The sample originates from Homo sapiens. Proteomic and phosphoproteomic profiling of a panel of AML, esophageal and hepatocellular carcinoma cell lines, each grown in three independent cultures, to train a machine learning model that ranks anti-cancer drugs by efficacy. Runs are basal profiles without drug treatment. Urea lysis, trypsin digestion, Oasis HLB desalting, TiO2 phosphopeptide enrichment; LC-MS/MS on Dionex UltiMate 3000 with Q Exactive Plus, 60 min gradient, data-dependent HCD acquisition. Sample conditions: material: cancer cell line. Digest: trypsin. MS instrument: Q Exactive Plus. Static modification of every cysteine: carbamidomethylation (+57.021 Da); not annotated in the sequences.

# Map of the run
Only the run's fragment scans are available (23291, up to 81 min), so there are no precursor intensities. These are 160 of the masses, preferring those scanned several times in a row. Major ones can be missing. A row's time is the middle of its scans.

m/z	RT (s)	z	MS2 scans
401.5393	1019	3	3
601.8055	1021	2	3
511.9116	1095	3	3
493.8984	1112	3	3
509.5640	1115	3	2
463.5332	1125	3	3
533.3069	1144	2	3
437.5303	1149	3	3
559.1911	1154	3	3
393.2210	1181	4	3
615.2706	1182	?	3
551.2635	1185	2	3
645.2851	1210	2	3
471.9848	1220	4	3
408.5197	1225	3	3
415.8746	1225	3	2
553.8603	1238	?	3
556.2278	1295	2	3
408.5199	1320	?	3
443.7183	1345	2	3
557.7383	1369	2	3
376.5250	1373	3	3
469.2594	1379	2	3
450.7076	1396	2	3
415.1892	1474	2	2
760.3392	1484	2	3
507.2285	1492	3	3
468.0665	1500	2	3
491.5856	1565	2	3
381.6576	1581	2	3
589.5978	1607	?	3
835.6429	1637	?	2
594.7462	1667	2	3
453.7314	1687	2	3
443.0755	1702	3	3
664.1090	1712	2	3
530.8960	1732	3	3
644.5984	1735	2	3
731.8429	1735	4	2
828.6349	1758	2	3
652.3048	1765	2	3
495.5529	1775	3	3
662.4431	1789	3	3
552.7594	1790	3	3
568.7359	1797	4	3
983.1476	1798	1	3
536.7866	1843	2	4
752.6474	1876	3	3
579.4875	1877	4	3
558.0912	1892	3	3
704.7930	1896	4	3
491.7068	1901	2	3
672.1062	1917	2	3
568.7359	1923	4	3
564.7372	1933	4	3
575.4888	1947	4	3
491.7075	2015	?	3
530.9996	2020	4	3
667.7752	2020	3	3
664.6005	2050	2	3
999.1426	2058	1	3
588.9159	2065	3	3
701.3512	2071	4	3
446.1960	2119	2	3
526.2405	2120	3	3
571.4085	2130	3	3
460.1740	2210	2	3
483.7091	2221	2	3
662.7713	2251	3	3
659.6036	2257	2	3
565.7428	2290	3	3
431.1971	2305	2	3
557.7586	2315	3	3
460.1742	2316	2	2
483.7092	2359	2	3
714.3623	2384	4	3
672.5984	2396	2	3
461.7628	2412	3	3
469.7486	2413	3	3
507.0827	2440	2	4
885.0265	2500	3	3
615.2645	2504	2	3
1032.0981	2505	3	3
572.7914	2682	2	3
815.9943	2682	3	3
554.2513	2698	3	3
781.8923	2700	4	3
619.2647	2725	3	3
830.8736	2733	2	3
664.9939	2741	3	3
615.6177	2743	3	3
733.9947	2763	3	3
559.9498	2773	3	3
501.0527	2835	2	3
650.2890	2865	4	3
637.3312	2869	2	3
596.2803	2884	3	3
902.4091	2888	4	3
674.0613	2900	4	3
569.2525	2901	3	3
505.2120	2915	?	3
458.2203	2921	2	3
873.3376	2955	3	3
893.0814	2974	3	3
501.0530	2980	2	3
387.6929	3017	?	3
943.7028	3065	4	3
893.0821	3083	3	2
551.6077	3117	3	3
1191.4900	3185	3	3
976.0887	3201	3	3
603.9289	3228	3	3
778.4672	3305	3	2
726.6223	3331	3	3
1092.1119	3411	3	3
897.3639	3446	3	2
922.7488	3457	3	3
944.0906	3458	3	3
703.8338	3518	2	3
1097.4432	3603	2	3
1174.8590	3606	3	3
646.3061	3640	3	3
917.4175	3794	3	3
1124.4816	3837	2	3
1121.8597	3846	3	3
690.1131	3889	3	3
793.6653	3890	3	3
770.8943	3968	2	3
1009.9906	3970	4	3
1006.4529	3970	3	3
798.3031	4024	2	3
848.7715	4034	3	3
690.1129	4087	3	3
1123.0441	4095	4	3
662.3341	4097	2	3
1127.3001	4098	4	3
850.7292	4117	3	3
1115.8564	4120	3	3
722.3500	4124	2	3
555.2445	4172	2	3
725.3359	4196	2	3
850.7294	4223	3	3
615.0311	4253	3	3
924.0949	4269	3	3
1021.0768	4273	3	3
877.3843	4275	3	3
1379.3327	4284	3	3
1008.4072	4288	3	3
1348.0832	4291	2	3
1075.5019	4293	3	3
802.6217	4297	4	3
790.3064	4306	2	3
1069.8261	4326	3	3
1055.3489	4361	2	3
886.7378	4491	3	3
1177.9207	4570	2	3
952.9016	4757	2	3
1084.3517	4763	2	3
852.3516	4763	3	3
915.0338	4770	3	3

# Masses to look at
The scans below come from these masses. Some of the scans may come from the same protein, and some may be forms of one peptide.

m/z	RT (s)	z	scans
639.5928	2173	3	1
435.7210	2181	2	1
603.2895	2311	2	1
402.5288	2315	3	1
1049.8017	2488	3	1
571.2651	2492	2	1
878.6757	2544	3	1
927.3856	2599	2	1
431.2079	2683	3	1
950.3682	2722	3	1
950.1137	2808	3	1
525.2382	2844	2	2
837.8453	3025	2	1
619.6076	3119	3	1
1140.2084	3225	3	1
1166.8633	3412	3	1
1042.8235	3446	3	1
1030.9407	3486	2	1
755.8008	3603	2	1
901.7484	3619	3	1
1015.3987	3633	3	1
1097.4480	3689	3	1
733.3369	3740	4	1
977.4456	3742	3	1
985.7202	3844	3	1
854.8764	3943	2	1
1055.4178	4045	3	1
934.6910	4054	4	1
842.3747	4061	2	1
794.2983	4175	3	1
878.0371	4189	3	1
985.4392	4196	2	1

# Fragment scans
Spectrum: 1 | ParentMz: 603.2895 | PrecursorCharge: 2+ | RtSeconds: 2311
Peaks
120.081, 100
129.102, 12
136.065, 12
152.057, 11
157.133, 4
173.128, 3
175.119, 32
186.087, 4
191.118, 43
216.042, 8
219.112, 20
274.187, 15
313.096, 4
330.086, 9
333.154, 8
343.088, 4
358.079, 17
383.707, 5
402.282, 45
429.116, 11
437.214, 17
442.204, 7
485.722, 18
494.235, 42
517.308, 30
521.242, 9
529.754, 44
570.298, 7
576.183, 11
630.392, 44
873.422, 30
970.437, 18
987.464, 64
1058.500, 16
Fragment matches:
- 120.081: immonium F
- 175.119: y1
- 186.087: internal AN
- 191.118: a2
- 216.042: immonium Y(ph)
- 219.112: b2
- 274.187: y2
- 330.086: internal NY(+79.97)-CO
- 333.154: b3
- 358.079: internal NY(+79.97)
- 402.282: y3
- 429.116: internal ANY(+79.97)
- 437.214: y6^2+
- 485.722: y7-NH3^2+
- 494.235: y7^2+
- 517.308: y4
- 521.242: y8-NH3^2+
- 529.754: y8^2+
- 576.183: b4
- 630.392: y5
- 873.422: y6
- 970.437: y7-NH3
- 987.464: y7
- 1058.500: y8
Top hit: FANY(+79.97)IDKVR
ID confidence: 0.99
Source protein: Vimentin (VIM, P08670)

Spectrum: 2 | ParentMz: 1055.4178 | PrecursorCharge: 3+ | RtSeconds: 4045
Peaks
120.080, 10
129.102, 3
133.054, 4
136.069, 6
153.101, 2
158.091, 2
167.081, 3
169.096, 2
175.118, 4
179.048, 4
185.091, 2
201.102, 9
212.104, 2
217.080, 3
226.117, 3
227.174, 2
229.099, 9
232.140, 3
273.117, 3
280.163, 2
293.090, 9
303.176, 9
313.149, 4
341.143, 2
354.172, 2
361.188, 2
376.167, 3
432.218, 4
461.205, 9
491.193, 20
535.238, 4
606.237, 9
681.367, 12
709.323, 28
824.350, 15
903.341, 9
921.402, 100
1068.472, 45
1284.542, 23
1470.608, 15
Fragment matches:
- 120.080: immonium F
- 158.091: y1-NH3
- 175.118: y1
- 212.104: internal NP
- 217.080: internal TD
- 229.099: internal PM
- 232.140: y2
- 273.117: b3
- 303.176: y3
- 376.167: internal PMF
- 432.218: y4
- 461.205: y8^2+
- 491.193: b5
- 709.323: y6
- 824.350: y7
- 921.402: y8
- 1068.472: y9
- 1284.542: y11
- 1470.608: y13
Top hit: GSQMSTDTMVS(+79.97)NPMFDASEFPDNYEAGR
ID confidence: 0.35
Alternatives: GSQMSTDT(+79.97)MVSNPMFDASEFPDNYEAGR (0.25); GSQMS(+79.97)TDTMVSNPMFDASEFPDNYEAGR (0.15); GSQMST(+79.97)DTMVSNPMFDASEFPDNYEAGR (0.10)
Source protein: Ral GTPase-activating protein subunit beta (RALGAPB, Q86X10)

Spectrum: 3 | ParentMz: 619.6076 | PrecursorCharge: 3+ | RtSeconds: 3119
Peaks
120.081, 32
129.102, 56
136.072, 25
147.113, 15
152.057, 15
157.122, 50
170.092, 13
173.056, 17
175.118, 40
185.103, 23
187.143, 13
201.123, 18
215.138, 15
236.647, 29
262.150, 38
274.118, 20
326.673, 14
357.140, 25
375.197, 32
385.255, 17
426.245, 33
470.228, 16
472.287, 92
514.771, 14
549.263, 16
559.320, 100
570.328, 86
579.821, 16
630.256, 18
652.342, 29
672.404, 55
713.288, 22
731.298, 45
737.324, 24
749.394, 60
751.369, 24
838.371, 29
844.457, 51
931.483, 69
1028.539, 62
Fragment matches:
- 173.056: internal GD
- 175.118: y1
- 201.123: internal LS
- 236.647: y4^2+
- 262.150: y2
- 357.140: internal PSGD
- 470.228: b5-H3PO4
- 472.287: y4
- 514.771: y10^2+
- 559.320: y5
- 630.256: b6-H3PO4
- 672.404: y6
- 731.298: b7-H3PO4
- 844.457: y8
- 931.483: y9
- 1028.539: y10
Top hit: ALS(+79.97)TDCTPSGDLSPLSR
ID confidence: 0.55
Alternatives: ALST(+79.97)DCTPSGDLSPLSR (0.40)
Source protein: Arf-GAP with GTPase, ANK repeat and PH domain-containing protein 2 (AGAP2, Q99490)

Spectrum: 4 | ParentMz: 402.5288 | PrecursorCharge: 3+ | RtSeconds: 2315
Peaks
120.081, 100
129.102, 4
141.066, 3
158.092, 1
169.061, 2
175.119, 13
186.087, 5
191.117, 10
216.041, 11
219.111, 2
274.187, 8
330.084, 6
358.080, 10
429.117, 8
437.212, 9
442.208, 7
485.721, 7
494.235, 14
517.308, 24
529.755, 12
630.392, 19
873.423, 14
Same neutral mass as scan 1, at another charge and at about the same time. Recurring here: that scan's y1, y2, y4, y5, y6, y6^2+, y7^2+ and y8^2+.
Fragment matches:
- 120.081: immonium F
- 158.092: y1-NH3
- 175.119: y1
- 186.087: internal AN
- 191.117: a2
- 216.041: immonium Y(ph)
- 219.111: b2
- 274.187: y2
- 330.084: internal NY(+79.97)-CO
- 358.080: internal NY(+79.97)
- 429.117: internal ANY(+79.97)
- 437.212: y6^2+
- 485.721: y7-NH3^2+
- 494.235: y7^2+
- 517.308: y4
- 529.755: y8^2+
- 630.392: y5
- 873.423: y6
Top hit: FANY(+79.97)IDKVR
ID confidence: 0.99
Source protein: Vimentin (VIM, P08670)

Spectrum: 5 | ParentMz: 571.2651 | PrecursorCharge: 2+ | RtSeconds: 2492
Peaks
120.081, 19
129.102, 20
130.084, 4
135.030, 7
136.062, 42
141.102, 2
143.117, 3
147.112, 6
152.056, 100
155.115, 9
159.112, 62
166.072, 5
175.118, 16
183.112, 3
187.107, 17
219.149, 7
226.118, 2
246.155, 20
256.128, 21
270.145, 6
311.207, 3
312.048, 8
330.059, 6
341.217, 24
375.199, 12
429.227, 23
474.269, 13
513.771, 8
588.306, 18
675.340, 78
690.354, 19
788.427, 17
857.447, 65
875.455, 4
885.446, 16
Fragment matches:
- 159.112: a2
- 175.118: y1
- 187.107: b2
- 246.155: y2
- 256.128: b3-H3PO4
- 375.199: y3
- 429.227: y8-H3PO4^2+
- 474.269: y4
- 588.306: y5
- 675.340: y6
- 788.427: y7
- 857.447: y8-H3PO4
Top hit: SVS(+79.97)LSNVEAR
ID confidence: 0.99
Source protein: Cytosolic phospholipase A2 (PLA2G4A, P47712)

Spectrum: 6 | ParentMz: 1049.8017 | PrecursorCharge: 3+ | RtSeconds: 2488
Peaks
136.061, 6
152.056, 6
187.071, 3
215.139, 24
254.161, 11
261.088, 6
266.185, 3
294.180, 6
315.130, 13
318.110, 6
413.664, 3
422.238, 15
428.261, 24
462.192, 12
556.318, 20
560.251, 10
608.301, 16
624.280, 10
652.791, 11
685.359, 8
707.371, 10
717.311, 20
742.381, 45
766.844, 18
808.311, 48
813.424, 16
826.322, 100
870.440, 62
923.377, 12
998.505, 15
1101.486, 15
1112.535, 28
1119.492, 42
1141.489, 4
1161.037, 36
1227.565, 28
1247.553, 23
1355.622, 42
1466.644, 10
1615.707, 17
Fragment matches:
- 187.071: internal GE
- 215.139: y2
- 254.161: b2
- 261.088: internal ME
- 294.180: internal PPV
- 315.130: internal QGE
- 318.110: internal MEG
- 413.664: b6^2+
- 422.238: internal PPVQ
- 428.261: y4
- 462.192: b7^2+
- 556.318: y5
- 560.251: b9^2+
- 608.301: internal PPVQGE
- 624.280: b10^2+
- 652.791: b11^2+
- 685.359: y6
- 717.311: b12^2+
- 742.381: y7
- 766.844: b13^2+
- 808.311: b6-H2O
- 813.424: y8
- 826.322: b6
- 870.440: y9
- 923.377: b7
- 998.505: y10
- 1101.486: b9-H2O
- 1112.535: y11
- 1119.492: b9
- 1227.565: y12
- 1247.553: b10
- 1355.622: y14
- 1466.644: y15-H2O
- 1615.707: y16
Top hit: RPQY(+79.97)SNPPVQGEVMEGADNQGAGEQGRPV
ID confidence: 0.99
Source protein: Y-box-binding protein 1 (YBX1, P67809)

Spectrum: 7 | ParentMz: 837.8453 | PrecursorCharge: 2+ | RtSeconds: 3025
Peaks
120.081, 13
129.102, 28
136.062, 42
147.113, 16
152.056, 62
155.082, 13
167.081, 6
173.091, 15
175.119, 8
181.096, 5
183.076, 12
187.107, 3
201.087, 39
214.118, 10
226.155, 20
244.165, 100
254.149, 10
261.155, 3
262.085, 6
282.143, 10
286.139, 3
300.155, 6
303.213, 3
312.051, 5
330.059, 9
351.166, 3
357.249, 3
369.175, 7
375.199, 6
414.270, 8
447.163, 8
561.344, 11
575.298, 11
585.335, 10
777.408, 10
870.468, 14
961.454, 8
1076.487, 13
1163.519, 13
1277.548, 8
Fragment matches:
- 120.081: immonium F
- 129.102: y1-H2O
- 147.113: y1
- 173.091: a2
- 183.076: b2-H2O
- 201.087: b2
- 214.118: internal VN
- 226.155: y2-H2O
- 244.165: y2
- 282.143: b3-H2O
- 300.155: b3
- 357.249: y3
- 414.270: y4
- 561.344: y5
- 777.408: y7
- 961.454: y9-H3PO4
- 1076.487: y10-H3PO4
- 1163.519: y11-H3PO4
Top hit: EAVNSDS(+79.97)DSEFGIPK
ID confidence: 0.90
Source protein: DNA topoisomerase 2-beta (TOP2B, Q02880)

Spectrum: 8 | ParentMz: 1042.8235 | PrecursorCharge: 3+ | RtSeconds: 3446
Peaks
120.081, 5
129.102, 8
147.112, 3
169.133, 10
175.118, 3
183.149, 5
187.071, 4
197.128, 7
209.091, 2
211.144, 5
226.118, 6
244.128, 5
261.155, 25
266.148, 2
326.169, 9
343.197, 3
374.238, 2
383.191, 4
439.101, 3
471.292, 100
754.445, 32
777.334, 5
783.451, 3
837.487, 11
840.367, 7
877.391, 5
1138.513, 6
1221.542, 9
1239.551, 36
Fragment matches:
- 120.081: immonium F
- 129.102: y1-H2O
- 147.112: y1
- 169.133: internal PV-CO
- 187.071: internal EG
- 197.128: internal PV
- 211.144: b2-NH3
- 226.118: internal GAP
- 244.128: y2-NH3
- 261.155: y2
- 326.169: internal PVE
- 374.238: y3
- 383.191: internal PVEG
- 471.292: y4
- 754.445: y7
- 837.487: y8-H3PO4
- 877.391: b7
- 1221.542: b11-H2O
- 1239.551: b11
Top hit: KVEFDEEFSGAPVEGAGEEALT(+79.97)PSVPINK
ID confidence: 0.90
Source protein: DNA topoisomerase 2-beta (TOP2B, Q02880)

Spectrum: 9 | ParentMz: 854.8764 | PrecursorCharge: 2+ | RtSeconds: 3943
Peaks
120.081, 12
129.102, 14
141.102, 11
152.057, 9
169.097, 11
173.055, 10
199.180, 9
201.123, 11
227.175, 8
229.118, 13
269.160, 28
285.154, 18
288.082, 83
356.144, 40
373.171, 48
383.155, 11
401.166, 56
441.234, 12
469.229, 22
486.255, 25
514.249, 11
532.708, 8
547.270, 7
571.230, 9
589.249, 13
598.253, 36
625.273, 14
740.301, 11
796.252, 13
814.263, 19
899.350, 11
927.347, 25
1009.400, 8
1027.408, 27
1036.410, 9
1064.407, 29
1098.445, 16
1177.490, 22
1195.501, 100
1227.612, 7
Fragment matches:
- 141.102: internal PA-CO
- 169.097: internal PA
- 173.055: b2
- 199.180: internal LL-CO
- 201.123: internal DL-CO
- 227.175: internal LL
- 229.118: internal DL
- 269.160: y2
- 288.082: b3
- 373.171: a4
- 383.155: b4-H2O
- 401.166: b4
- 486.255: a5
- 514.249: b5
- 571.230: internal PAGTED
- 589.249: y10-H2O^2+
- 598.253: y10^2+
- 625.273: y4
- 740.301: y5
- 1009.400: y8-H2O
- 1027.408: y8
- 1098.445: y9
- 1177.490: y10-H2O
- 1195.501: y10
Top hit: GDDLLPAGTEDY(+79.97)IHI
ID confidence: 0.99
Source protein: Eukaryotic translation initiation factor 1 (EIF1, P41567) (or a close relative)

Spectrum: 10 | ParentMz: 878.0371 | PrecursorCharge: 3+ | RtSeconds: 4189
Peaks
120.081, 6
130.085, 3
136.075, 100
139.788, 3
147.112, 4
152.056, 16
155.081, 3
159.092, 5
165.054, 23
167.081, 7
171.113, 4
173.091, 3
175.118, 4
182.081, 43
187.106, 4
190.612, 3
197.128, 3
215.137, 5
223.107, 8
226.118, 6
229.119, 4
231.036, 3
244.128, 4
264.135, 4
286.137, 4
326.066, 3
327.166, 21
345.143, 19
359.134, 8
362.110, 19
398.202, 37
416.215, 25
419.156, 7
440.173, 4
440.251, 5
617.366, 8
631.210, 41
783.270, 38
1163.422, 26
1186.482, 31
Fragment matches:
- 136.075: immonium Y
- 155.081: internal GP
- 171.113: internal LG
- 182.081: y1
- 197.128: internal TL-H2O
- 215.137: internal TL
- 226.118: b3
- 229.119: internal DL
- 286.137: internal DLG
- 327.166: b4
- 345.143: y2
- 362.110: internal PPS(+79.97)
- 440.251: b5
- 631.210: internal PPS(+79.97)PGD
- 1163.422: y10
- 1186.482: b12
Top hit: AGPTLTDENGDDLGLPPS(+79.97)PGDTSYY
ID confidence: 0.80
Source protein: Something about silencing protein 10 (UTP3, Q9NQZ2), if the peptide is right

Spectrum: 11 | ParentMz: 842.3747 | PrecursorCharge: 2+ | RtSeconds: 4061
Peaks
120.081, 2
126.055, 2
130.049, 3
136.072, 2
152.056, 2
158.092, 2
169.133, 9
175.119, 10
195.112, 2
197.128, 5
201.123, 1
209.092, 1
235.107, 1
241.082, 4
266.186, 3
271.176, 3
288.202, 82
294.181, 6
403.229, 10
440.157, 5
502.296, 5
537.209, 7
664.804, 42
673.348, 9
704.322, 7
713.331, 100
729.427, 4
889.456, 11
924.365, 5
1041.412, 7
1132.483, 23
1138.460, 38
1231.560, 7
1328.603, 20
Fragment matches:
- 130.049: b1
- 158.092: y1-NH3
- 169.133: internal PV-CO
- 175.119: y1
- 195.112: internal PP
- 197.128: internal PV
- 241.082: b2-H2O
- 271.176: y2-NH3
- 288.202: y2
- 294.181: internal PPV
- 403.229: y3
- 440.157: internal PVY(+79.97)
- 502.296: y4
- 537.209: internal PPVY(+79.97)
- 664.804: y10^2+
- 704.322: y11-H2O^2+
- 713.331: y11^2+
- 729.427: y6
- 889.456: y7
- 1132.483: y8
- 1231.560: y9
- 1328.603: y10
Top hit: (+42.01)-SEPPVY(+79.97)CNLVDLR
ID confidence: 0.99
Source protein: Rho GTPase-activating protein 9 (ARHGAP9, Q9BRR9)

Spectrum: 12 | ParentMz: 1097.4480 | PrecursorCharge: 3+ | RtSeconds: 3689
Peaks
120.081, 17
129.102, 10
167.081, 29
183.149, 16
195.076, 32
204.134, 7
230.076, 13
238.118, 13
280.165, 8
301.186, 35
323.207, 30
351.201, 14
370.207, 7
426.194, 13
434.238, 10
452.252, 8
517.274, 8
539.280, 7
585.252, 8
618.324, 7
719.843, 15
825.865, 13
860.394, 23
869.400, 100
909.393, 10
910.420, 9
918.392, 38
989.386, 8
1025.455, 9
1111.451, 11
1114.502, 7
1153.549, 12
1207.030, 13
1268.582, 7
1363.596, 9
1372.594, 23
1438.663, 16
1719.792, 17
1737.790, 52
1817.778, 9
Fragment matches:
- 120.081: immonium F
- 129.102: y1-H2O
- 204.134: y2
- 230.076: internal ND
- 238.118: b3-H3PO4
- 301.186: y3
- 351.201: b4-H3PO4
- 370.207: y4-H3PO4
- 452.252: b5-H3PO4
- 517.274: y5-H3PO4
- 585.252: internal PSDGLD
- 618.324: y6-H3PO4
- 719.843: y13-H3PO4^2+
- 869.400: y16-H3PO4^2+
- 909.393: y16-H2O^2+
- 910.420: y8-H3PO4
- 918.392: y16^2+
- 1025.455: y9-H3PO4
- 1111.451: b11-H3PO4
- 1114.502: y20-H3PO4^2+
- 1153.549: y10-H3PO4
- 1268.582: y11-H3PO4
- 1372.594: y25-H3PO4^2+
- 1438.663: y13-H3PO4
- 1737.790: y16-H3PO4
- 1817.778: y16-H2O
Top hit: AS(+79.97)PITNDGEDEFVPSDGLDKDEYTFS(+79.97)PGK
ID confidence: 0.98
Source protein: DNA topoisomerase 2-beta (TOP2B, Q02880)

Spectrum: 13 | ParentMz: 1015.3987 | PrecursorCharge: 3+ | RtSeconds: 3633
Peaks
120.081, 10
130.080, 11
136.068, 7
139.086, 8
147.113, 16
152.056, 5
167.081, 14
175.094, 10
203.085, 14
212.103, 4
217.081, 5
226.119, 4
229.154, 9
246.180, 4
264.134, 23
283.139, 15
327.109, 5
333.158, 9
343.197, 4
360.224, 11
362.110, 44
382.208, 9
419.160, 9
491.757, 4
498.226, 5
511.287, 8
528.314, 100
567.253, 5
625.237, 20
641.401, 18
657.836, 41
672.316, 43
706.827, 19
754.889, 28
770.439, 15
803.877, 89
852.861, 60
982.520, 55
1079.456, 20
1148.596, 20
Fragment matches:
- 147.113: y1
- 203.085: b2
- 217.081: internal ES
- 226.119: internal QP
- 229.154: y2-NH3
- 246.180: y2
- 283.139: internal PAN
- 343.197: y3-NH3
- 360.224: y3
- 362.110: internal PPS(+79.97)
- 382.208: internal PANV
- 419.160: b4
- 511.287: y5-NH3
- 528.314: y5
- 641.401: y6
- 672.316: y12^2+
- 706.827: y13-H3PO4^2+
- 770.439: y7
- 803.877: y15-H3PO4^2+
- 852.861: y15^2+
- 982.520: y9
- 1148.596: y11-H3PO4
Top hit: MAESPCS(+79.97)PSGQQPPS(+79.97)PPS(+79.97)PDELPANVK
ID confidence: 0.70
Alternatives: MAESPCSPS(+79.97)GQQPPS(+79.97)PPS(+79.97)PDELPANVK (0.15); MAES(+79.97)PCSPSGQQPPS(+79.97)PPS(+79.97)PDELPANVK (0.10)
Source protein: Protein scribble homolog (SCRIB, Q14160)

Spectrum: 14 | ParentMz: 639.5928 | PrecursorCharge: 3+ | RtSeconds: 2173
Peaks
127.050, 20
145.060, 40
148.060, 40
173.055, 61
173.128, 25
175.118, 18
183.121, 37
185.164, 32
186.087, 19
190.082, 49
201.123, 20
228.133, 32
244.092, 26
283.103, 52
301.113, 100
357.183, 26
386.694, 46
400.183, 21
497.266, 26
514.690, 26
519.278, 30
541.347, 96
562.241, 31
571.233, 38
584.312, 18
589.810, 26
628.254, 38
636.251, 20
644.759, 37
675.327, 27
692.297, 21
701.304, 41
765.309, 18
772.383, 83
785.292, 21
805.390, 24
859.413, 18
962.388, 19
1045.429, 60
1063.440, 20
Fragment matches:
- 145.060: a2
- 148.060: y1
- 173.055: b2
- 283.103: b3-H2O
- 301.113: b3
- 400.183: b4
- 628.254: y5
- 636.251: b11-H2O^2+
- 765.309: y6
- 962.388: y8-H3PO4
- 1063.440: y9-H3PO4
Top hit: DGQVINETS(+79.97)QHHDDLE
ID confidence: 0.90
Alternatives: DGQVINET(+79.97)SQHHDDLE (0.10)
Source protein: Vimentin (VIM, P08670)

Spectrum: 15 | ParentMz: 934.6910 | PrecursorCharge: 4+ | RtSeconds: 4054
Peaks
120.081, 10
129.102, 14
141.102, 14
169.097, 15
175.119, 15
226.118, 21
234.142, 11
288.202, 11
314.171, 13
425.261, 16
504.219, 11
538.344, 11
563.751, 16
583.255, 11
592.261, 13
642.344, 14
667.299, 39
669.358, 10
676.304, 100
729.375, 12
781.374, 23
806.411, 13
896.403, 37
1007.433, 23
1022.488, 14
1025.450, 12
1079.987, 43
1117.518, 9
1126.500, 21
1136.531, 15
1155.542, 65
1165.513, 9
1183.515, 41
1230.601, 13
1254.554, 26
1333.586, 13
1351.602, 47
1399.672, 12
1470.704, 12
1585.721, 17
Fragment matches:
- 120.081: immonium F
- 141.102: internal PA-CO
- 169.097: internal PA
- 175.119: y1
- 226.118: internal PAG
- 288.202: y2
- 314.171: b3
- 425.261: y3
- 504.219: y7-H2O^2+
- 538.344: y4
- 563.751: y8^2+
- 583.255: y9-H2O^2+
- 592.261: y9^2+
- 667.299: y11-H2O^2+
- 669.358: b6
- 676.304: y11^2+
- 781.374: y5
- 806.411: b7
- 896.403: y6
- 1007.433: y7-H2O
- 1022.488: b19^2+
- 1025.450: y7
- 1079.987: b20^2+
- 1126.500: y8
- 1136.531: b21^2+
- 1155.542: b10
- 1165.513: y9-H2O
- 1183.515: y9
- 1254.554: y10
- 1333.586: y11-H2O
- 1351.602: y11
- 1399.672: b12
- 1470.704: b13
- 1585.721: b14
Top hit: (+42.01)-SAIQNLHSFDPFADASKGDDLLPAGTEDY(+79.97)IHIR
ID confidence: 0.99
Source protein: Eukaryotic translation initiation factor 1 (EIF1, P41567)

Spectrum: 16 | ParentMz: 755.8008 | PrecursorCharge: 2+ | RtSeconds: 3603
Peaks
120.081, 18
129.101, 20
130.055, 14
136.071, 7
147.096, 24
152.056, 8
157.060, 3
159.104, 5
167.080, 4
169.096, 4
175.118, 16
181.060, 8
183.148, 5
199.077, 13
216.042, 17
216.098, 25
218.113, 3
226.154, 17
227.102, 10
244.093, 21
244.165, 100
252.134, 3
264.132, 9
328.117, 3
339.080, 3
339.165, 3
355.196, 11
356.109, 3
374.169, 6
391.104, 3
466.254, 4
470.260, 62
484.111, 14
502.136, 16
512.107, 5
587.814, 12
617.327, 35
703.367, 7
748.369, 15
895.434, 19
Fragment matches:
- 120.081: immonium F
- 129.101: y1-H2O
- 216.042: immonium Y(ph)
- 216.098: a2
- 226.154: y2-H2O
- 227.102: internal PE
- 244.093: b2
- 244.165: y2
- 355.196: y3-H2O
- 356.109: b3-NH3
- 374.169: internal FPE
- 391.104: internal Y(+79.97)F
- 470.260: y4
- 617.327: y5
- 748.369: y6
- 895.434: y7
Top hit: NEEY(+79.97)FMFPEPK
ID confidence: 0.99
Source protein: Maternal embryonic leucine zipper kinase (MELK, Q14680)

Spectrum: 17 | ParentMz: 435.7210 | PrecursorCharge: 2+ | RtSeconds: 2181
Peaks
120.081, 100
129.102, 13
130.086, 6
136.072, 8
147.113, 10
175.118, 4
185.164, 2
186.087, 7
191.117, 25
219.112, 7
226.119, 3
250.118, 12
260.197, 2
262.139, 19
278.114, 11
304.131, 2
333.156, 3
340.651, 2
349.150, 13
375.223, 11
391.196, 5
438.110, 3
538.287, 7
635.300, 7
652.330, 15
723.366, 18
Compared with scan 1, the neutral mass is about 335.14 Da lighter. The peaks in common include that scan's b2 and b3. Moved by the same mass: scan 1's y6 to 538.287 (y4 here), y7 to 652.330 (y5 here), y8 to 723.366 (y6 here).
Fragment matches:
- 120.081: immonium F
- 129.102: y1-H2O
- 130.086: y1-NH3
- 147.113: y1
- 186.087: internal AN
- 191.117: a2
- 219.112: b2
- 250.118: internal NY-CO
- 262.139: y2
- 278.114: internal NY
- 333.156: b3
- 349.150: internal ANY
- 375.223: y3
- 391.196: internal NYI
- 538.287: y4
- 635.300: y5-NH3
- 652.330: y5
- 723.366: y6
Top hit: FANYIDK
ID confidence: 0.99
Source protein: Vimentin (VIM, P08670)

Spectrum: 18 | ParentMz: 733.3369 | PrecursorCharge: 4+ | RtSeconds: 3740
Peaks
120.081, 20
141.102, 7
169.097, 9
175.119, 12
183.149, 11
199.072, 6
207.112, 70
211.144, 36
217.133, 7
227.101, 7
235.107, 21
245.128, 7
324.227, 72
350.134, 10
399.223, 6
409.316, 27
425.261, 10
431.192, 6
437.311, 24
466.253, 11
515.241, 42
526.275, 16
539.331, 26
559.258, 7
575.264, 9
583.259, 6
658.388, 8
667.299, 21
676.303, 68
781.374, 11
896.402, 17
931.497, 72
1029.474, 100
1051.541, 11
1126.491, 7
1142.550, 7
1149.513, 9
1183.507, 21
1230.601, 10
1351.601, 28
Compared with scan 15, this peptide measures about 805.42 Da lighter. Recurring here: scan 15's y1, y3, y5, y6, y8, y9, y11 and y11^2+. Shifted by that mass: that scan's b10 to 350.134 (b3 here).
Fragment matches:
- 120.081: immonium F
- 175.119: y1
- 207.112: a2
- 235.107: b2
- 324.227: internal LLP
- 350.134: b3
- 425.261: y3
- 431.192: internal DPFA
- 583.259: y9-H2O^2+
- 667.299: y11-H2O^2+
- 676.303: y11^2+
- 781.374: y5
- 896.402: y6
- 1126.491: y8
- 1183.507: y9
- 1351.601: y11
Top hit: SFDPFADASKGDDLLPAGTEDY(+79.97)IHIR
ID confidence: 0.90
Source protein: Eukaryotic translation initiation factor 1 (EIF1, P41567)

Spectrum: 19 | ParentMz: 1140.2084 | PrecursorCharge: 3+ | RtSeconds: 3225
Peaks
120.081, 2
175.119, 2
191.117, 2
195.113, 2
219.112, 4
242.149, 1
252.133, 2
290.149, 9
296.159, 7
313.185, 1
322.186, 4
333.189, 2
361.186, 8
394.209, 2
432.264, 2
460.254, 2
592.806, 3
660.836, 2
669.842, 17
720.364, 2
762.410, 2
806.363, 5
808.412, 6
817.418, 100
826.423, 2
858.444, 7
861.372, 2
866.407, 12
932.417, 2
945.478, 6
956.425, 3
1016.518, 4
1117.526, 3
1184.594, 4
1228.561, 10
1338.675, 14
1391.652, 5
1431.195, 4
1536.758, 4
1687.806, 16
Fragment matches:
- 120.081: immonium F
- 175.119: y1
- 191.117: a2
- 195.113: internal PP
- 219.112: b2
- 242.149: internal QL
- 252.133: internal PGP
- 290.149: b3
- 296.159: internal PPT
- 322.186: y2
- 333.189: a4
- 361.186: b4
- 394.209: internal PAQP
- 460.254: b5
- 592.806: y11-H3PO4^2+
- 669.842: y13-H3PO4^2+
- 720.364: y14-H3PO4^2+
- 817.418: y16-H3PO4^2+
- 858.444: y7-H3PO4
- 866.407: y16^2+
- 945.478: y8-H3PO4
- 956.425: y7
- 1016.518: y9-H3PO4
- 1184.594: y11-H3PO4
- 1338.675: y13-H3PO4
- 1391.652: b14
- 1431.195: y28-H3PO4^2+
- 1687.806: b17
Top hit: AFAAVPTSHPPEDAPAQPPTPGPAASPEQLS(+79.97)FR
ID confidence: 0.95
Source protein: Protein scribble homolog (SCRIB, Q14160)

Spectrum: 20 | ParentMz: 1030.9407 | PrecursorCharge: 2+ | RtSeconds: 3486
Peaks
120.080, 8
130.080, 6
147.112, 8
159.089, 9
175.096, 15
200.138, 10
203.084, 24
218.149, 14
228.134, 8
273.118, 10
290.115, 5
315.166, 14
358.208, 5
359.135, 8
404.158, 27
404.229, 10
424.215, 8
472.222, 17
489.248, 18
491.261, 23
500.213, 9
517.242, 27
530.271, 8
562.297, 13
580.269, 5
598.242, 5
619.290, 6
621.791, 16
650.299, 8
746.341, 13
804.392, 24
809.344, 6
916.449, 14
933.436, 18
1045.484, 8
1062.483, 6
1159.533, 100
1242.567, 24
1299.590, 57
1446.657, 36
Fragment matches:
- 120.080: immonium F
- 147.112: y1
- 159.089: immonium W
- 200.138: y2-H2O
- 203.084: b2
- 218.149: y2
- 228.134: internal NI
- 273.118: internal ASN
- 290.115: b3
- 315.166: internal SNI
- 404.158: b4
- 404.229: y3
- 489.248: a5
- 491.261: y4
- 500.213: b5-NH3
- 517.242: b5
- 562.297: y5
- 580.269: y10^2+
- 598.242: internal PEENQ
- 621.791: y11-H3PO4^2+
- 650.299: y12-H3PO4^2+
- 804.392: y7
- 933.436: y8
- 1062.483: y9
- 1159.533: y10
- 1242.567: y11-H3PO4
- 1299.590: y12-H3PO4
- 1446.657: y13-H3PO4
Top hit: MASNIFGT(+79.97)PEENQASWAK
ID confidence: 0.99
Source protein: Isoform 2 of Jupiter microtubule associated homolog 1 (JPT1, Q9UK76-2) (or a close relative)

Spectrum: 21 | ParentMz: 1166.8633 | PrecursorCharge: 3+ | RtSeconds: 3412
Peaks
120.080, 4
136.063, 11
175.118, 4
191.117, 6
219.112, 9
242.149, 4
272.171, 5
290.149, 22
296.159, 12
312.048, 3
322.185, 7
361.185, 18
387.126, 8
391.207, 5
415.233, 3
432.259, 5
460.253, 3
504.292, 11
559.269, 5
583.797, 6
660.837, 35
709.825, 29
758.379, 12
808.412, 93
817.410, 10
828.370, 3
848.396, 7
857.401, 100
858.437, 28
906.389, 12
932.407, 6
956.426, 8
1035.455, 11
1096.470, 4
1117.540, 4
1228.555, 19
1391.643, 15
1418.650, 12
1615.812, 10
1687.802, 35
Compared with scan 19, the neutral mass is about 79.96 Da heavier. Recurring here: scan 19's b3, b4, b5, b14, b17, y1, y2 and y7. Moved by the same mass, divided by the ion's charge: scan 19's y16^2+ to 906.389.
Fragment matches:
- 120.080: immonium F
- 175.118: y1
- 191.117: a2
- 219.112: b2
- 242.149: internal QL
- 290.149: b3
- 296.159: internal PPT
- 322.185: y2
- 361.185: b4
- 391.207: y3-H3PO4
- 432.259: a5
- 460.253: b5
- 504.292: y4-H3PO4
- 709.825: y13-H3PO4^2+
- 857.401: y16-H3PO4^2+
- 858.437: y7-H3PO4
- 906.389: y16^2+
- 956.426: y7
- 1096.470: y9-H3PO4
- 1117.540: b23^2+
- 1391.643: b14
- 1418.650: y13-H3PO4
- 1687.802: b17
Top hit: AFAAVPTSHPPEDAPAQPPTPGPAAS(+79.97)PEQLS(+79.97)FR
ID confidence: 0.90
Source protein: Protein scribble homolog (SCRIB, Q14160)

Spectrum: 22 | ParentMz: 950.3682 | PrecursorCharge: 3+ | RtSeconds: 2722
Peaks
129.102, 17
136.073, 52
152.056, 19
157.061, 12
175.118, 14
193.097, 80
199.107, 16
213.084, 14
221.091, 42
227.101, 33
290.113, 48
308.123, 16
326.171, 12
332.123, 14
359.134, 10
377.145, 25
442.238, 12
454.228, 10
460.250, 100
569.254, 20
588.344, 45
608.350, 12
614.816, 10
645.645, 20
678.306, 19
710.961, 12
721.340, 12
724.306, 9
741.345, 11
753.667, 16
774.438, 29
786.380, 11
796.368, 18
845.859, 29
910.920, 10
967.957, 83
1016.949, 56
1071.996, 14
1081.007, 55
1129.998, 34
Fragment matches:
- 136.073: immonium Y
- 175.118: y1
- 193.097: a2
- 199.107: internal PE-CO
- 213.084: internal PD
- 221.091: b2
- 227.101: internal PE
- 290.113: b3-H2O
- 308.123: b3
- 326.171: internal PDI
- 377.145: b4-H2O
- 442.238: y4-H2O
- 454.228: internal PDIQ
- 460.250: y4
- 569.254: internal PDIQD
- 588.344: y5
- 614.816: y12-H3PO4^2+
- 774.438: y7
Top hit: GYSSPEPDIQDS(+79.97)S(+79.97)GS(+79.97)EAQSVKPSTR
ID confidence: 0.25
Alternatives: GYSS(+79.97)PEPDIQDS(+79.97)SGS(+79.97)EAQSVKPSTR (0.20); GYSS(+79.97)PEPDIQDSS(+79.97)GS(+79.97)EAQSVKPSTR (0.20)
Source protein: Oxysterol-binding protein-related protein 8 (OSBPL8, Q9BZF1), if the peptide is right

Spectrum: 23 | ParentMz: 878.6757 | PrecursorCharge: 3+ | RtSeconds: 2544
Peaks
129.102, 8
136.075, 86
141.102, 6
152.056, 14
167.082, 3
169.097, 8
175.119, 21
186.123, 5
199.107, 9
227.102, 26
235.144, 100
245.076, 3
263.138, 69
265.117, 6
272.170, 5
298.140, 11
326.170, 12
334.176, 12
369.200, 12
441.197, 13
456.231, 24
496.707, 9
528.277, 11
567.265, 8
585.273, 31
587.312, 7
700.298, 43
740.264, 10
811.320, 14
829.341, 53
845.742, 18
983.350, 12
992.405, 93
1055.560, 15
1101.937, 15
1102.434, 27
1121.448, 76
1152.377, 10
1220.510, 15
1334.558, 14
Fragment matches:
- 136.075: immonium Y
- 141.102: internal AP-CO
- 169.097: internal AP
- 175.119: y1
- 199.107: internal PE-CO
- 227.102: internal PE
- 235.144: a2
- 245.076: internal DE
- 263.138: b2
- 298.140: internal APE
- 326.170: internal PEV
- 334.176: b3
- 369.200: y3
- 441.197: internal PEVD
- 456.231: y4
- 496.707: y8^2+
- 567.265: y5-H2O
- 585.273: y5
- 700.298: y6
- 829.341: y7
- 992.405: y8
- 1101.937: y19-H3PO4^2+
- 1102.434: y19-H3PO4^2+ isotope
- 1121.448: y9
- 1220.510: y10
- 1334.558: y11
Top hit: YVAPEVDS(+79.97)DDENVEYEDESGHR
ID confidence: 0.99
Source protein: Golgi-associated PDZ and coiled-coil motif-containing protein (GOPC, Q9HD26)

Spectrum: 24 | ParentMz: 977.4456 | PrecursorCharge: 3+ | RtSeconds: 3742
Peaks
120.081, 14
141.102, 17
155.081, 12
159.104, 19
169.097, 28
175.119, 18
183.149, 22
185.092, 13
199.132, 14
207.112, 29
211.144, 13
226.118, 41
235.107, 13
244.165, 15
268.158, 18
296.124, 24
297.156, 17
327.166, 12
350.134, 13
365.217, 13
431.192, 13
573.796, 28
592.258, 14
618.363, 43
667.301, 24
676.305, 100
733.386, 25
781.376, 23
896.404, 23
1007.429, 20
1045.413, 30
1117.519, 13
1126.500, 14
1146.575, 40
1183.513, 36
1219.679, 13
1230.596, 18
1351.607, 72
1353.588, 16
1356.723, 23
Same neutral mass as scan 18, in a different charge state and at about the same time. Recurring here: that scan's b3, y1, y5, y6, y8, y9, y11 and y11^2+.
Fragment matches:
- 120.081: immonium F
- 141.102: internal PA-CO
- 169.097: internal PA
- 175.119: y1
- 183.149: internal LP-CO
- 207.112: a2
- 211.144: internal LP
- 226.118: internal PAG
- 235.107: b2
- 327.166: internal PAGT
- 350.134: b3
- 431.192: internal DPFA
- 592.258: y9^2+
- 667.301: y11-H2O^2+
- 676.305: y11^2+
- 781.376: y5
- 896.404: y6
- 1007.429: y7-H2O
- 1126.500: y8
- 1183.513: y9
- 1351.607: y11
Top hit: SFDPFADASKGDDLLPAGTEDY(+79.97)IHIR
ID confidence: 0.90
Source protein: Eukaryotic translation initiation factor 1 (EIF1, P41567)

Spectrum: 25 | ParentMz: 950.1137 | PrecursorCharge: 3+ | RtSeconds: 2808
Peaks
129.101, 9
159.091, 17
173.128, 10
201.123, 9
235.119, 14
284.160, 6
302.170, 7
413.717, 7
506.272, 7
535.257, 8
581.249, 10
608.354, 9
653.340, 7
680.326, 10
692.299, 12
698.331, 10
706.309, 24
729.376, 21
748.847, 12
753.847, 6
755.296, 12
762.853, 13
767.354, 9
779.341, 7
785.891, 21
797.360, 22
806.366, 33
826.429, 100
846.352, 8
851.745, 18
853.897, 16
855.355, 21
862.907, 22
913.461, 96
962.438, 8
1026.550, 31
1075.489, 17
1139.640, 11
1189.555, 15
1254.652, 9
Fragment matches:
- 129.101: y1-H2O
- 173.128: a2
- 201.123: b2
- 235.119: internal PH
- 413.717: y7^2+
- 506.272: b5
- 581.249: b10-NH3^2+
- 653.340: b6
- 680.326: internal PPQEEV
- 698.331: b13-H3PO4^2+
- 729.376: y6
- 748.847: b14-H3PO4^2+
- 806.366: b15-H3PO4^2+
- 826.429: y7
- 846.352: b15-H2O^2+
- 855.355: b15^2+
- 862.907: b16-H3PO4^2+
- 913.461: y8
- 1026.550: y9
- 1139.640: y10
- 1254.652: y11
Top hit: LSPHAFKTES(+79.97)GEETDLISPPQEEVK
ID confidence: 0.55
Alternatives: LSPHAFKT(+79.97)ESGEETDLISPPQEEVK (0.35)
Source protein: Trans-Golgi network integral membrane protein 2 (TGOLN2, O43493)

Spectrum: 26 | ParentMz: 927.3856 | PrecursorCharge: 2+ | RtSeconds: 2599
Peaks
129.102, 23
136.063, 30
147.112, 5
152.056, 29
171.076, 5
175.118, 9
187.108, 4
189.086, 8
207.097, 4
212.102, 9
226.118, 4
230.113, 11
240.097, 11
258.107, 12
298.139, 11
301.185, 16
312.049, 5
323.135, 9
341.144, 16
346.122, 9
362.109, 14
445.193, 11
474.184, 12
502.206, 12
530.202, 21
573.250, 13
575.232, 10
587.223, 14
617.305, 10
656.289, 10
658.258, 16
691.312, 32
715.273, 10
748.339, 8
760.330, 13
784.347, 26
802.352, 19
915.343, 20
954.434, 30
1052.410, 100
Fragment matches:
- 187.108: b2
- 189.086: y2-H2O
- 207.097: y2
- 212.102: internal QT-H2O
- 226.118: internal QP
- 230.113: internal QT
- 240.097: internal EQ-H2O
- 258.107: internal EQ
- 298.139: b3-H2O
- 346.122: internal SEE
- 362.109: internal PPS(+79.97)
- 445.193: b4
- 474.184: internal SEEQ
- 530.202: internal PPS(+79.97)PA
- 573.250: b5
- 587.223: internal PPS(+79.97)PAG
- 656.289: b6-H2O
- 691.312: y8
- 760.330: y9-H3PO4
- 784.347: b7-H2O
- 802.352: b7
- 954.434: y11-H3PO4
- 1052.410: y11
Top hit: VSEEQTQPPS(+79.97)PAGAGMST
ID confidence: 0.90
Source protein: Gamma-interferon-inducible protein 16 (IFI16, Q16666)

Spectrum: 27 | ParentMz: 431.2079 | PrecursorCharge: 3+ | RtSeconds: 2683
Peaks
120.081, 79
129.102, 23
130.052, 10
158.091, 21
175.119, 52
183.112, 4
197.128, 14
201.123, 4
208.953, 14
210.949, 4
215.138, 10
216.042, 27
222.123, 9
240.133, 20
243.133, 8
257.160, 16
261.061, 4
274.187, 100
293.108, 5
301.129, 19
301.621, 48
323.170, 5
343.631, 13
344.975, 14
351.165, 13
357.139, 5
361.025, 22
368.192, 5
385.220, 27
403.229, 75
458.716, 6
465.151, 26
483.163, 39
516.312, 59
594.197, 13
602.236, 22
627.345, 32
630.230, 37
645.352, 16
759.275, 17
Fragment matches:
- 120.081: b2-H2O^2+
- 158.091: y1-NH3
- 175.119: y1
- 215.138: internal EL-CO
- 216.042: immonium Y(ph)
- 240.133: b2-NH3
- 243.133: internal EL
- 257.160: b2
- 274.187: y2
- 385.220: y3-H2O
- 403.229: y3
- 483.163: b3-NH3
- 516.312: y4
- 627.345: y5-H2O
- 630.230: b4-NH3
- 645.352: y5
- 759.275: b5-NH3
Top hit: QKY(+79.97)FELEVR
ID confidence: 0.99
Source protein: Protein scribble homolog (SCRIB, Q14160)

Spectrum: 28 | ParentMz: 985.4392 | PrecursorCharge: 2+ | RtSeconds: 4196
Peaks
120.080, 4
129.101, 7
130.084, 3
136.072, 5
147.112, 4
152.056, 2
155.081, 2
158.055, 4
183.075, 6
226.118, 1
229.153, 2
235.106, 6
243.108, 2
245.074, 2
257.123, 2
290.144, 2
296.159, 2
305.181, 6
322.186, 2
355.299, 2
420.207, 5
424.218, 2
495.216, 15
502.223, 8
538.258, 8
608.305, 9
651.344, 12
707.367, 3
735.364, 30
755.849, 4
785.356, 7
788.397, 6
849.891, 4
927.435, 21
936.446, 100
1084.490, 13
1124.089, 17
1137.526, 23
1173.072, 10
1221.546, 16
Fragment matches:
- 120.080: immonium F
- 129.101: y1-H2O
- 130.084: y1-NH3
- 147.112: y1
- 183.075: b2-H3PO4
- 235.106: internal SF
- 243.108: internal QN
- 296.159: b3-H3PO4
- 305.181: y3
- 420.207: y4
- 424.218: b4-H3PO4
- 538.258: b5-H3PO4
- 651.344: b6-H3PO4
- 735.364: y7
- 788.397: b7-H3PO4
- 936.446: precursor-H3PO4^2+
- 1084.490: y10
- 1137.526: b10-H3PO4
- 1221.546: y11
Top hit: (+42.01)-S(+79.97)AIQNLHSFDPFADASK
ID confidence: 0.99
Source protein: Eukaryotic translation initiation factor 1 (EIF1, P41567)

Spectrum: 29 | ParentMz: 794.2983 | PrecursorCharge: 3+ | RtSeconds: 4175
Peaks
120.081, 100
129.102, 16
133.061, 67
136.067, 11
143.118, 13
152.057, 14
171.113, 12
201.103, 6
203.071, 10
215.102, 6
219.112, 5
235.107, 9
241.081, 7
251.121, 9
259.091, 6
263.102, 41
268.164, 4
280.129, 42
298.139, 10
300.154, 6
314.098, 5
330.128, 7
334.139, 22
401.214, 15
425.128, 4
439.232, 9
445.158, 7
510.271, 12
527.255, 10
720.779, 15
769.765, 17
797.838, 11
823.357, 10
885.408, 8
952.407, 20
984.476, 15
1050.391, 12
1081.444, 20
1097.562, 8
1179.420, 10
Fragment matches:
- 120.081: immonium F
- 133.061: y1
- 215.102: internal DV
- 219.112: internal FA
- 241.081: internal EE-H2O
- 259.091: internal EE
- 263.102: y2-NH3
- 280.129: y2
- 330.128: internal DDV
- 334.139: internal DFA
- 439.232: b3
- 445.158: internal DDVD
- 510.271: b4
- 720.779: b12-H3PO4^2+
- 769.765: b12^2+
- 823.357: b7-H3PO4
- 952.407: b8-H3PO4
- 1050.391: b8
- 1081.444: b9-H3PO4
- 1179.420: b9
Top hit: KYFAES(+79.97)DEEEDDVDFAMFN
ID confidence: 0.90
Source protein: DNA topoisomerase 2-beta (TOP2B, Q02880)

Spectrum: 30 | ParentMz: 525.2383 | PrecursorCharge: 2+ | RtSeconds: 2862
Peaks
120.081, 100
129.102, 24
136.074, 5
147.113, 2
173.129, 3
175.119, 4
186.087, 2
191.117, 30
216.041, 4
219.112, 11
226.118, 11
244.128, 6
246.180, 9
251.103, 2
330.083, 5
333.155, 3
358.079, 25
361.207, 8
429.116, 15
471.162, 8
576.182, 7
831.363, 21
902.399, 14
Against scan 1, the neutral mass is about 156.10 Da lighter. Recurring here: that scan's b2, b3 and b4. Moved by the same mass: scan 1's y3 to 246.180 (y2 here), y4 to 361.207 (y3 here), y7 to 831.363 (y6 here), y8 to 902.399 (y7 here).
Fragment matches:
- 120.081: immonium F
- 136.074: immonium Y
- 186.087: internal AN
- 191.117: a2
- 216.041: immonium Y(ph)
- 219.112: b2
- 244.128: internal DK
- 246.180: y2
- 330.083: internal NY(+79.97)-CO
- 333.155: b3
- 358.079: internal NY(+79.97)
- 361.207: y3
- 429.116: internal ANY(+79.97)
- 471.162: internal NY(+79.97)I
- 576.182: b4
- 831.363: y6
- 902.399: y7
Top hit: FANY(+79.97)IDKV
ID confidence: 0.99
Source protein: Vimentin (VIM, P08670)

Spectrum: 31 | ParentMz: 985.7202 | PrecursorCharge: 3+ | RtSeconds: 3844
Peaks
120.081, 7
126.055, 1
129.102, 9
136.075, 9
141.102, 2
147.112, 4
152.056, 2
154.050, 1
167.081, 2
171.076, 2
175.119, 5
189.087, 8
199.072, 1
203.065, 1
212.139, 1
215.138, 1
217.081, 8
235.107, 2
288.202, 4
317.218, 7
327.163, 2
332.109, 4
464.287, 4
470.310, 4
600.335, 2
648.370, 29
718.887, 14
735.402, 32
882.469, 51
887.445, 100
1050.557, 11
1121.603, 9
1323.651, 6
Fragment matches:
- 120.081: immonium F
- 129.102: y1-H2O
- 147.112: y1
- 189.087: a2
- 199.072: b2-H2O
- 203.065: internal DS
- 217.081: b2
- 235.107: internal FS
- 317.218: y3
- 332.109: b3
- 464.287: y4
- 648.370: y6
- 735.402: y7
- 882.469: y8
- 1050.557: y10-H3PO4
- 1121.603: y11-H3PO4
- 1323.651: y13-H3PO4
Top hit: SEDDS(+79.97)AKFDSNEEDSAS(+79.97)VFSPSFGLK
ID confidence: 0.45
Alternatives: SEDDSAKFDS(+79.97)NEEDSAS(+79.97)VFSPSFGLK (0.25); SEDDS(+79.97)AKFDSNEEDS(+79.97)ASVFSPSFGLK (0.10); SEDDSAKFDS(+79.97)NEEDS(+79.97)ASVFSPSFGLK (0.05)
Source protein: DNA topoisomerase 2-beta (TOP2B, Q02880)

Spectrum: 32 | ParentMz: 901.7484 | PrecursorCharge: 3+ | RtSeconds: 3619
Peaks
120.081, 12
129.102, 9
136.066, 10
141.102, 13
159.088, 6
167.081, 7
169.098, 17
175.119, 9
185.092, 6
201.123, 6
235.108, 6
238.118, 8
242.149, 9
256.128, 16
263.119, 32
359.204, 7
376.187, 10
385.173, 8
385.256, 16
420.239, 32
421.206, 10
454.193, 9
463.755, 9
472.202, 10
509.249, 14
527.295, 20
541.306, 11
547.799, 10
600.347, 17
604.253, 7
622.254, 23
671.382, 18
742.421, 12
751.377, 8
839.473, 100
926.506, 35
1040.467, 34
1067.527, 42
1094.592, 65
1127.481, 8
Fragment matches:
- 141.102: internal PA-CO
- 167.081: internal SP-H2O
- 169.098: internal PA
- 175.119: y1
- 185.092: internal SP
- 201.123: internal TV
- 238.118: internal PAS-H2O
- 242.149: internal QL
- 256.128: internal PAS
- 385.173: b4-H3PO4
- 385.256: y3
- 420.239: y8^2+
- 463.755: y9^2+
- 472.202: b5-H3PO4
- 509.249: internal PPWQ
- 547.799: y11^2+
- 600.347: y5
- 671.382: y6
- 742.421: y7
- 751.377: internal PPWQLE
- 839.473: y8
- 926.506: y9
- 1067.527: y20^2+
- 1094.592: y11
Top hit: S(+79.97)TVDSPPWQLESSDPASPAASQPLR
ID confidence: 0.35
Alternatives: STVDS(+79.97)PPWQLESSDPASPAASQPLR (0.30); ST(+79.97)VDSPPWQLESSDPASPAASQPLR (0.25)
Source protein: Protein Daple (CCDC88C, Q9P219)

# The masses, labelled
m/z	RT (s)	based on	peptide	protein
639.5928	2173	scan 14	DGQVINETS(+79.97)QHHDDLE (site uncertain)	VIM
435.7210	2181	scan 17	FANYIDK	VIM
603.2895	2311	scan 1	FANY(+79.97)IDKVR	VIM
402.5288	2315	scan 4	FANY(+79.97)IDKVR	VIM
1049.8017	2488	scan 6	RPQY(+79.97)SNPPVQGEVMEGADNQGAGEQGRPV	YBX1
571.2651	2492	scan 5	SVS(+79.97)LSNVEAR	PLA2G4A
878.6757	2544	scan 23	YVAPEVDS(+79.97)DDENVEYEDESGHR	GOPC
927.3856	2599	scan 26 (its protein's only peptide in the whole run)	VSEEQTQPPS(+79.97)PAGAGMST	IFI16 (rests on one peptide)
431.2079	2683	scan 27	QKY(+79.97)FELEVR	SCRIB
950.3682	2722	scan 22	GYSSPEPDIQDS(+79.97)S(+79.97)GS(+79.97)EAQSVKPSTR (only a guess)	OSBPL8, if the peptide is right
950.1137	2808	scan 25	LSPHAFKTES(+79.97)GEETDLISPPQEEVK (site uncertain)	TGOLN2
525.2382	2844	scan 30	FANY(+79.97)IDKV	VIM
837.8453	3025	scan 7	EAVNSDS(+79.97)DSEFGIPK	TOP2B
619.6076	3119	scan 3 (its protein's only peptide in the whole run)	ALS(+79.97)TDCTPSGDLSPLSR (site uncertain)	AGAP2 (rests on one peptide)
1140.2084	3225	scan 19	AFAAVPTSHPPEDAPAQPPTPGPAASPEQLS(+79.97)FR	SCRIB
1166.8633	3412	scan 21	AFAAVPTSHPPEDAPAQPPTPGPAAS(+79.97)PEQLS(+79.97)FR	SCRIB
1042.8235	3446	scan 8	KVEFDEEFSGAPVEGAGEEALT(+79.97)PSVPINK	TOP2B
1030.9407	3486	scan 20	MASNIFGT(+79.97)PEENQASWAK	JPT1 (or a close relative)
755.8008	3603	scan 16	NEEY(+79.97)FMFPEPK	MELK
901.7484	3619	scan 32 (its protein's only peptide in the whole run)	S(+79.97)TVDSPPWQLESSDPASPAASQPLR (site uncertain)	CCDC88C (rests on one peptide)
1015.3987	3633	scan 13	MAESPCS(+79.97)PSGQQPPS(+79.97)PPS(+79.97)PDELPANVK (site uncertain)	SCRIB
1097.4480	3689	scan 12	AS(+79.97)PITNDGEDEFVPSDGLDKDEYTFS(+79.97)PGK	TOP2B
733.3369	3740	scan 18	SFDPFADASKGDDLLPAGTEDY(+79.97)IHIR	EIF1
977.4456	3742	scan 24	SFDPFADASKGDDLLPAGTEDY(+79.97)IHIR	EIF1
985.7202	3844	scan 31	SEDDS(+79.97)AKFDSNEEDSAS(+79.97)VFSPSFGLK (site uncertain)	TOP2B
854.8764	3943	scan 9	GDDLLPAGTEDY(+79.97)IHI	EIF1 (or a close relative)
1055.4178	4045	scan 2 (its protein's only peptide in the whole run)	GSQMSTDTMVS(+79.97)NPMFDASEFPDNYEAGR (site uncertain)	RALGAPB (rests on one peptide)
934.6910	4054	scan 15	(+42.01)-SAIQNLHSFDPFADASKGDDLLPAGTEDY(+79.97)IHIR	EIF1
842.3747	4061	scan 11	(+42.01)-SEPPVY(+79.97)CNLVDLR	ARHGAP9
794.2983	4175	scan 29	KYFAES(+79.97)DEEEDDVDFAMFN	TOP2B
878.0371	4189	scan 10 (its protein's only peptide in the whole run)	AGPTLTDENGDDLGLPPS(+79.97)PGDTSYY (uncertain)	UTP3, if the peptide is right (rests on one peptide)
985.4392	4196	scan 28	(+42.01)-S(+79.97)AIQNLHSFDPFADASK	EIF1

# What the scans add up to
- Scans 1, 4, 14, 17 and 30: 4 peptides of Vimentin (VIM, P08670). These scans cover residues 114-122 and 451-466 of its 466 residues.
- Scans 7, 8, 12, 29 and 31: 5 peptides of DNA topoisomerase 2-beta (TOP2B, Q02880). These scans cover residues 1271-1299, 1399-1427, 1457-1482, 1518-1532 and 1608-1626 of its 1626 residues.
- Scans 9, 15, 18, 24 and 28: 4 peptides of Eukaryotic translation initiation factor 1 (EIF1, P41567). These scans cover residues 2-34 of its 113 residues. 1 of the peptides could also come from a close relative.
- Scans 13, 19, 21 and 27: 3 peptides of Protein scribble homolog (SCRIB, Q14160). These scans cover residues 1292-1318, 1323-1355 and 1358-1366 of its 1655 residues.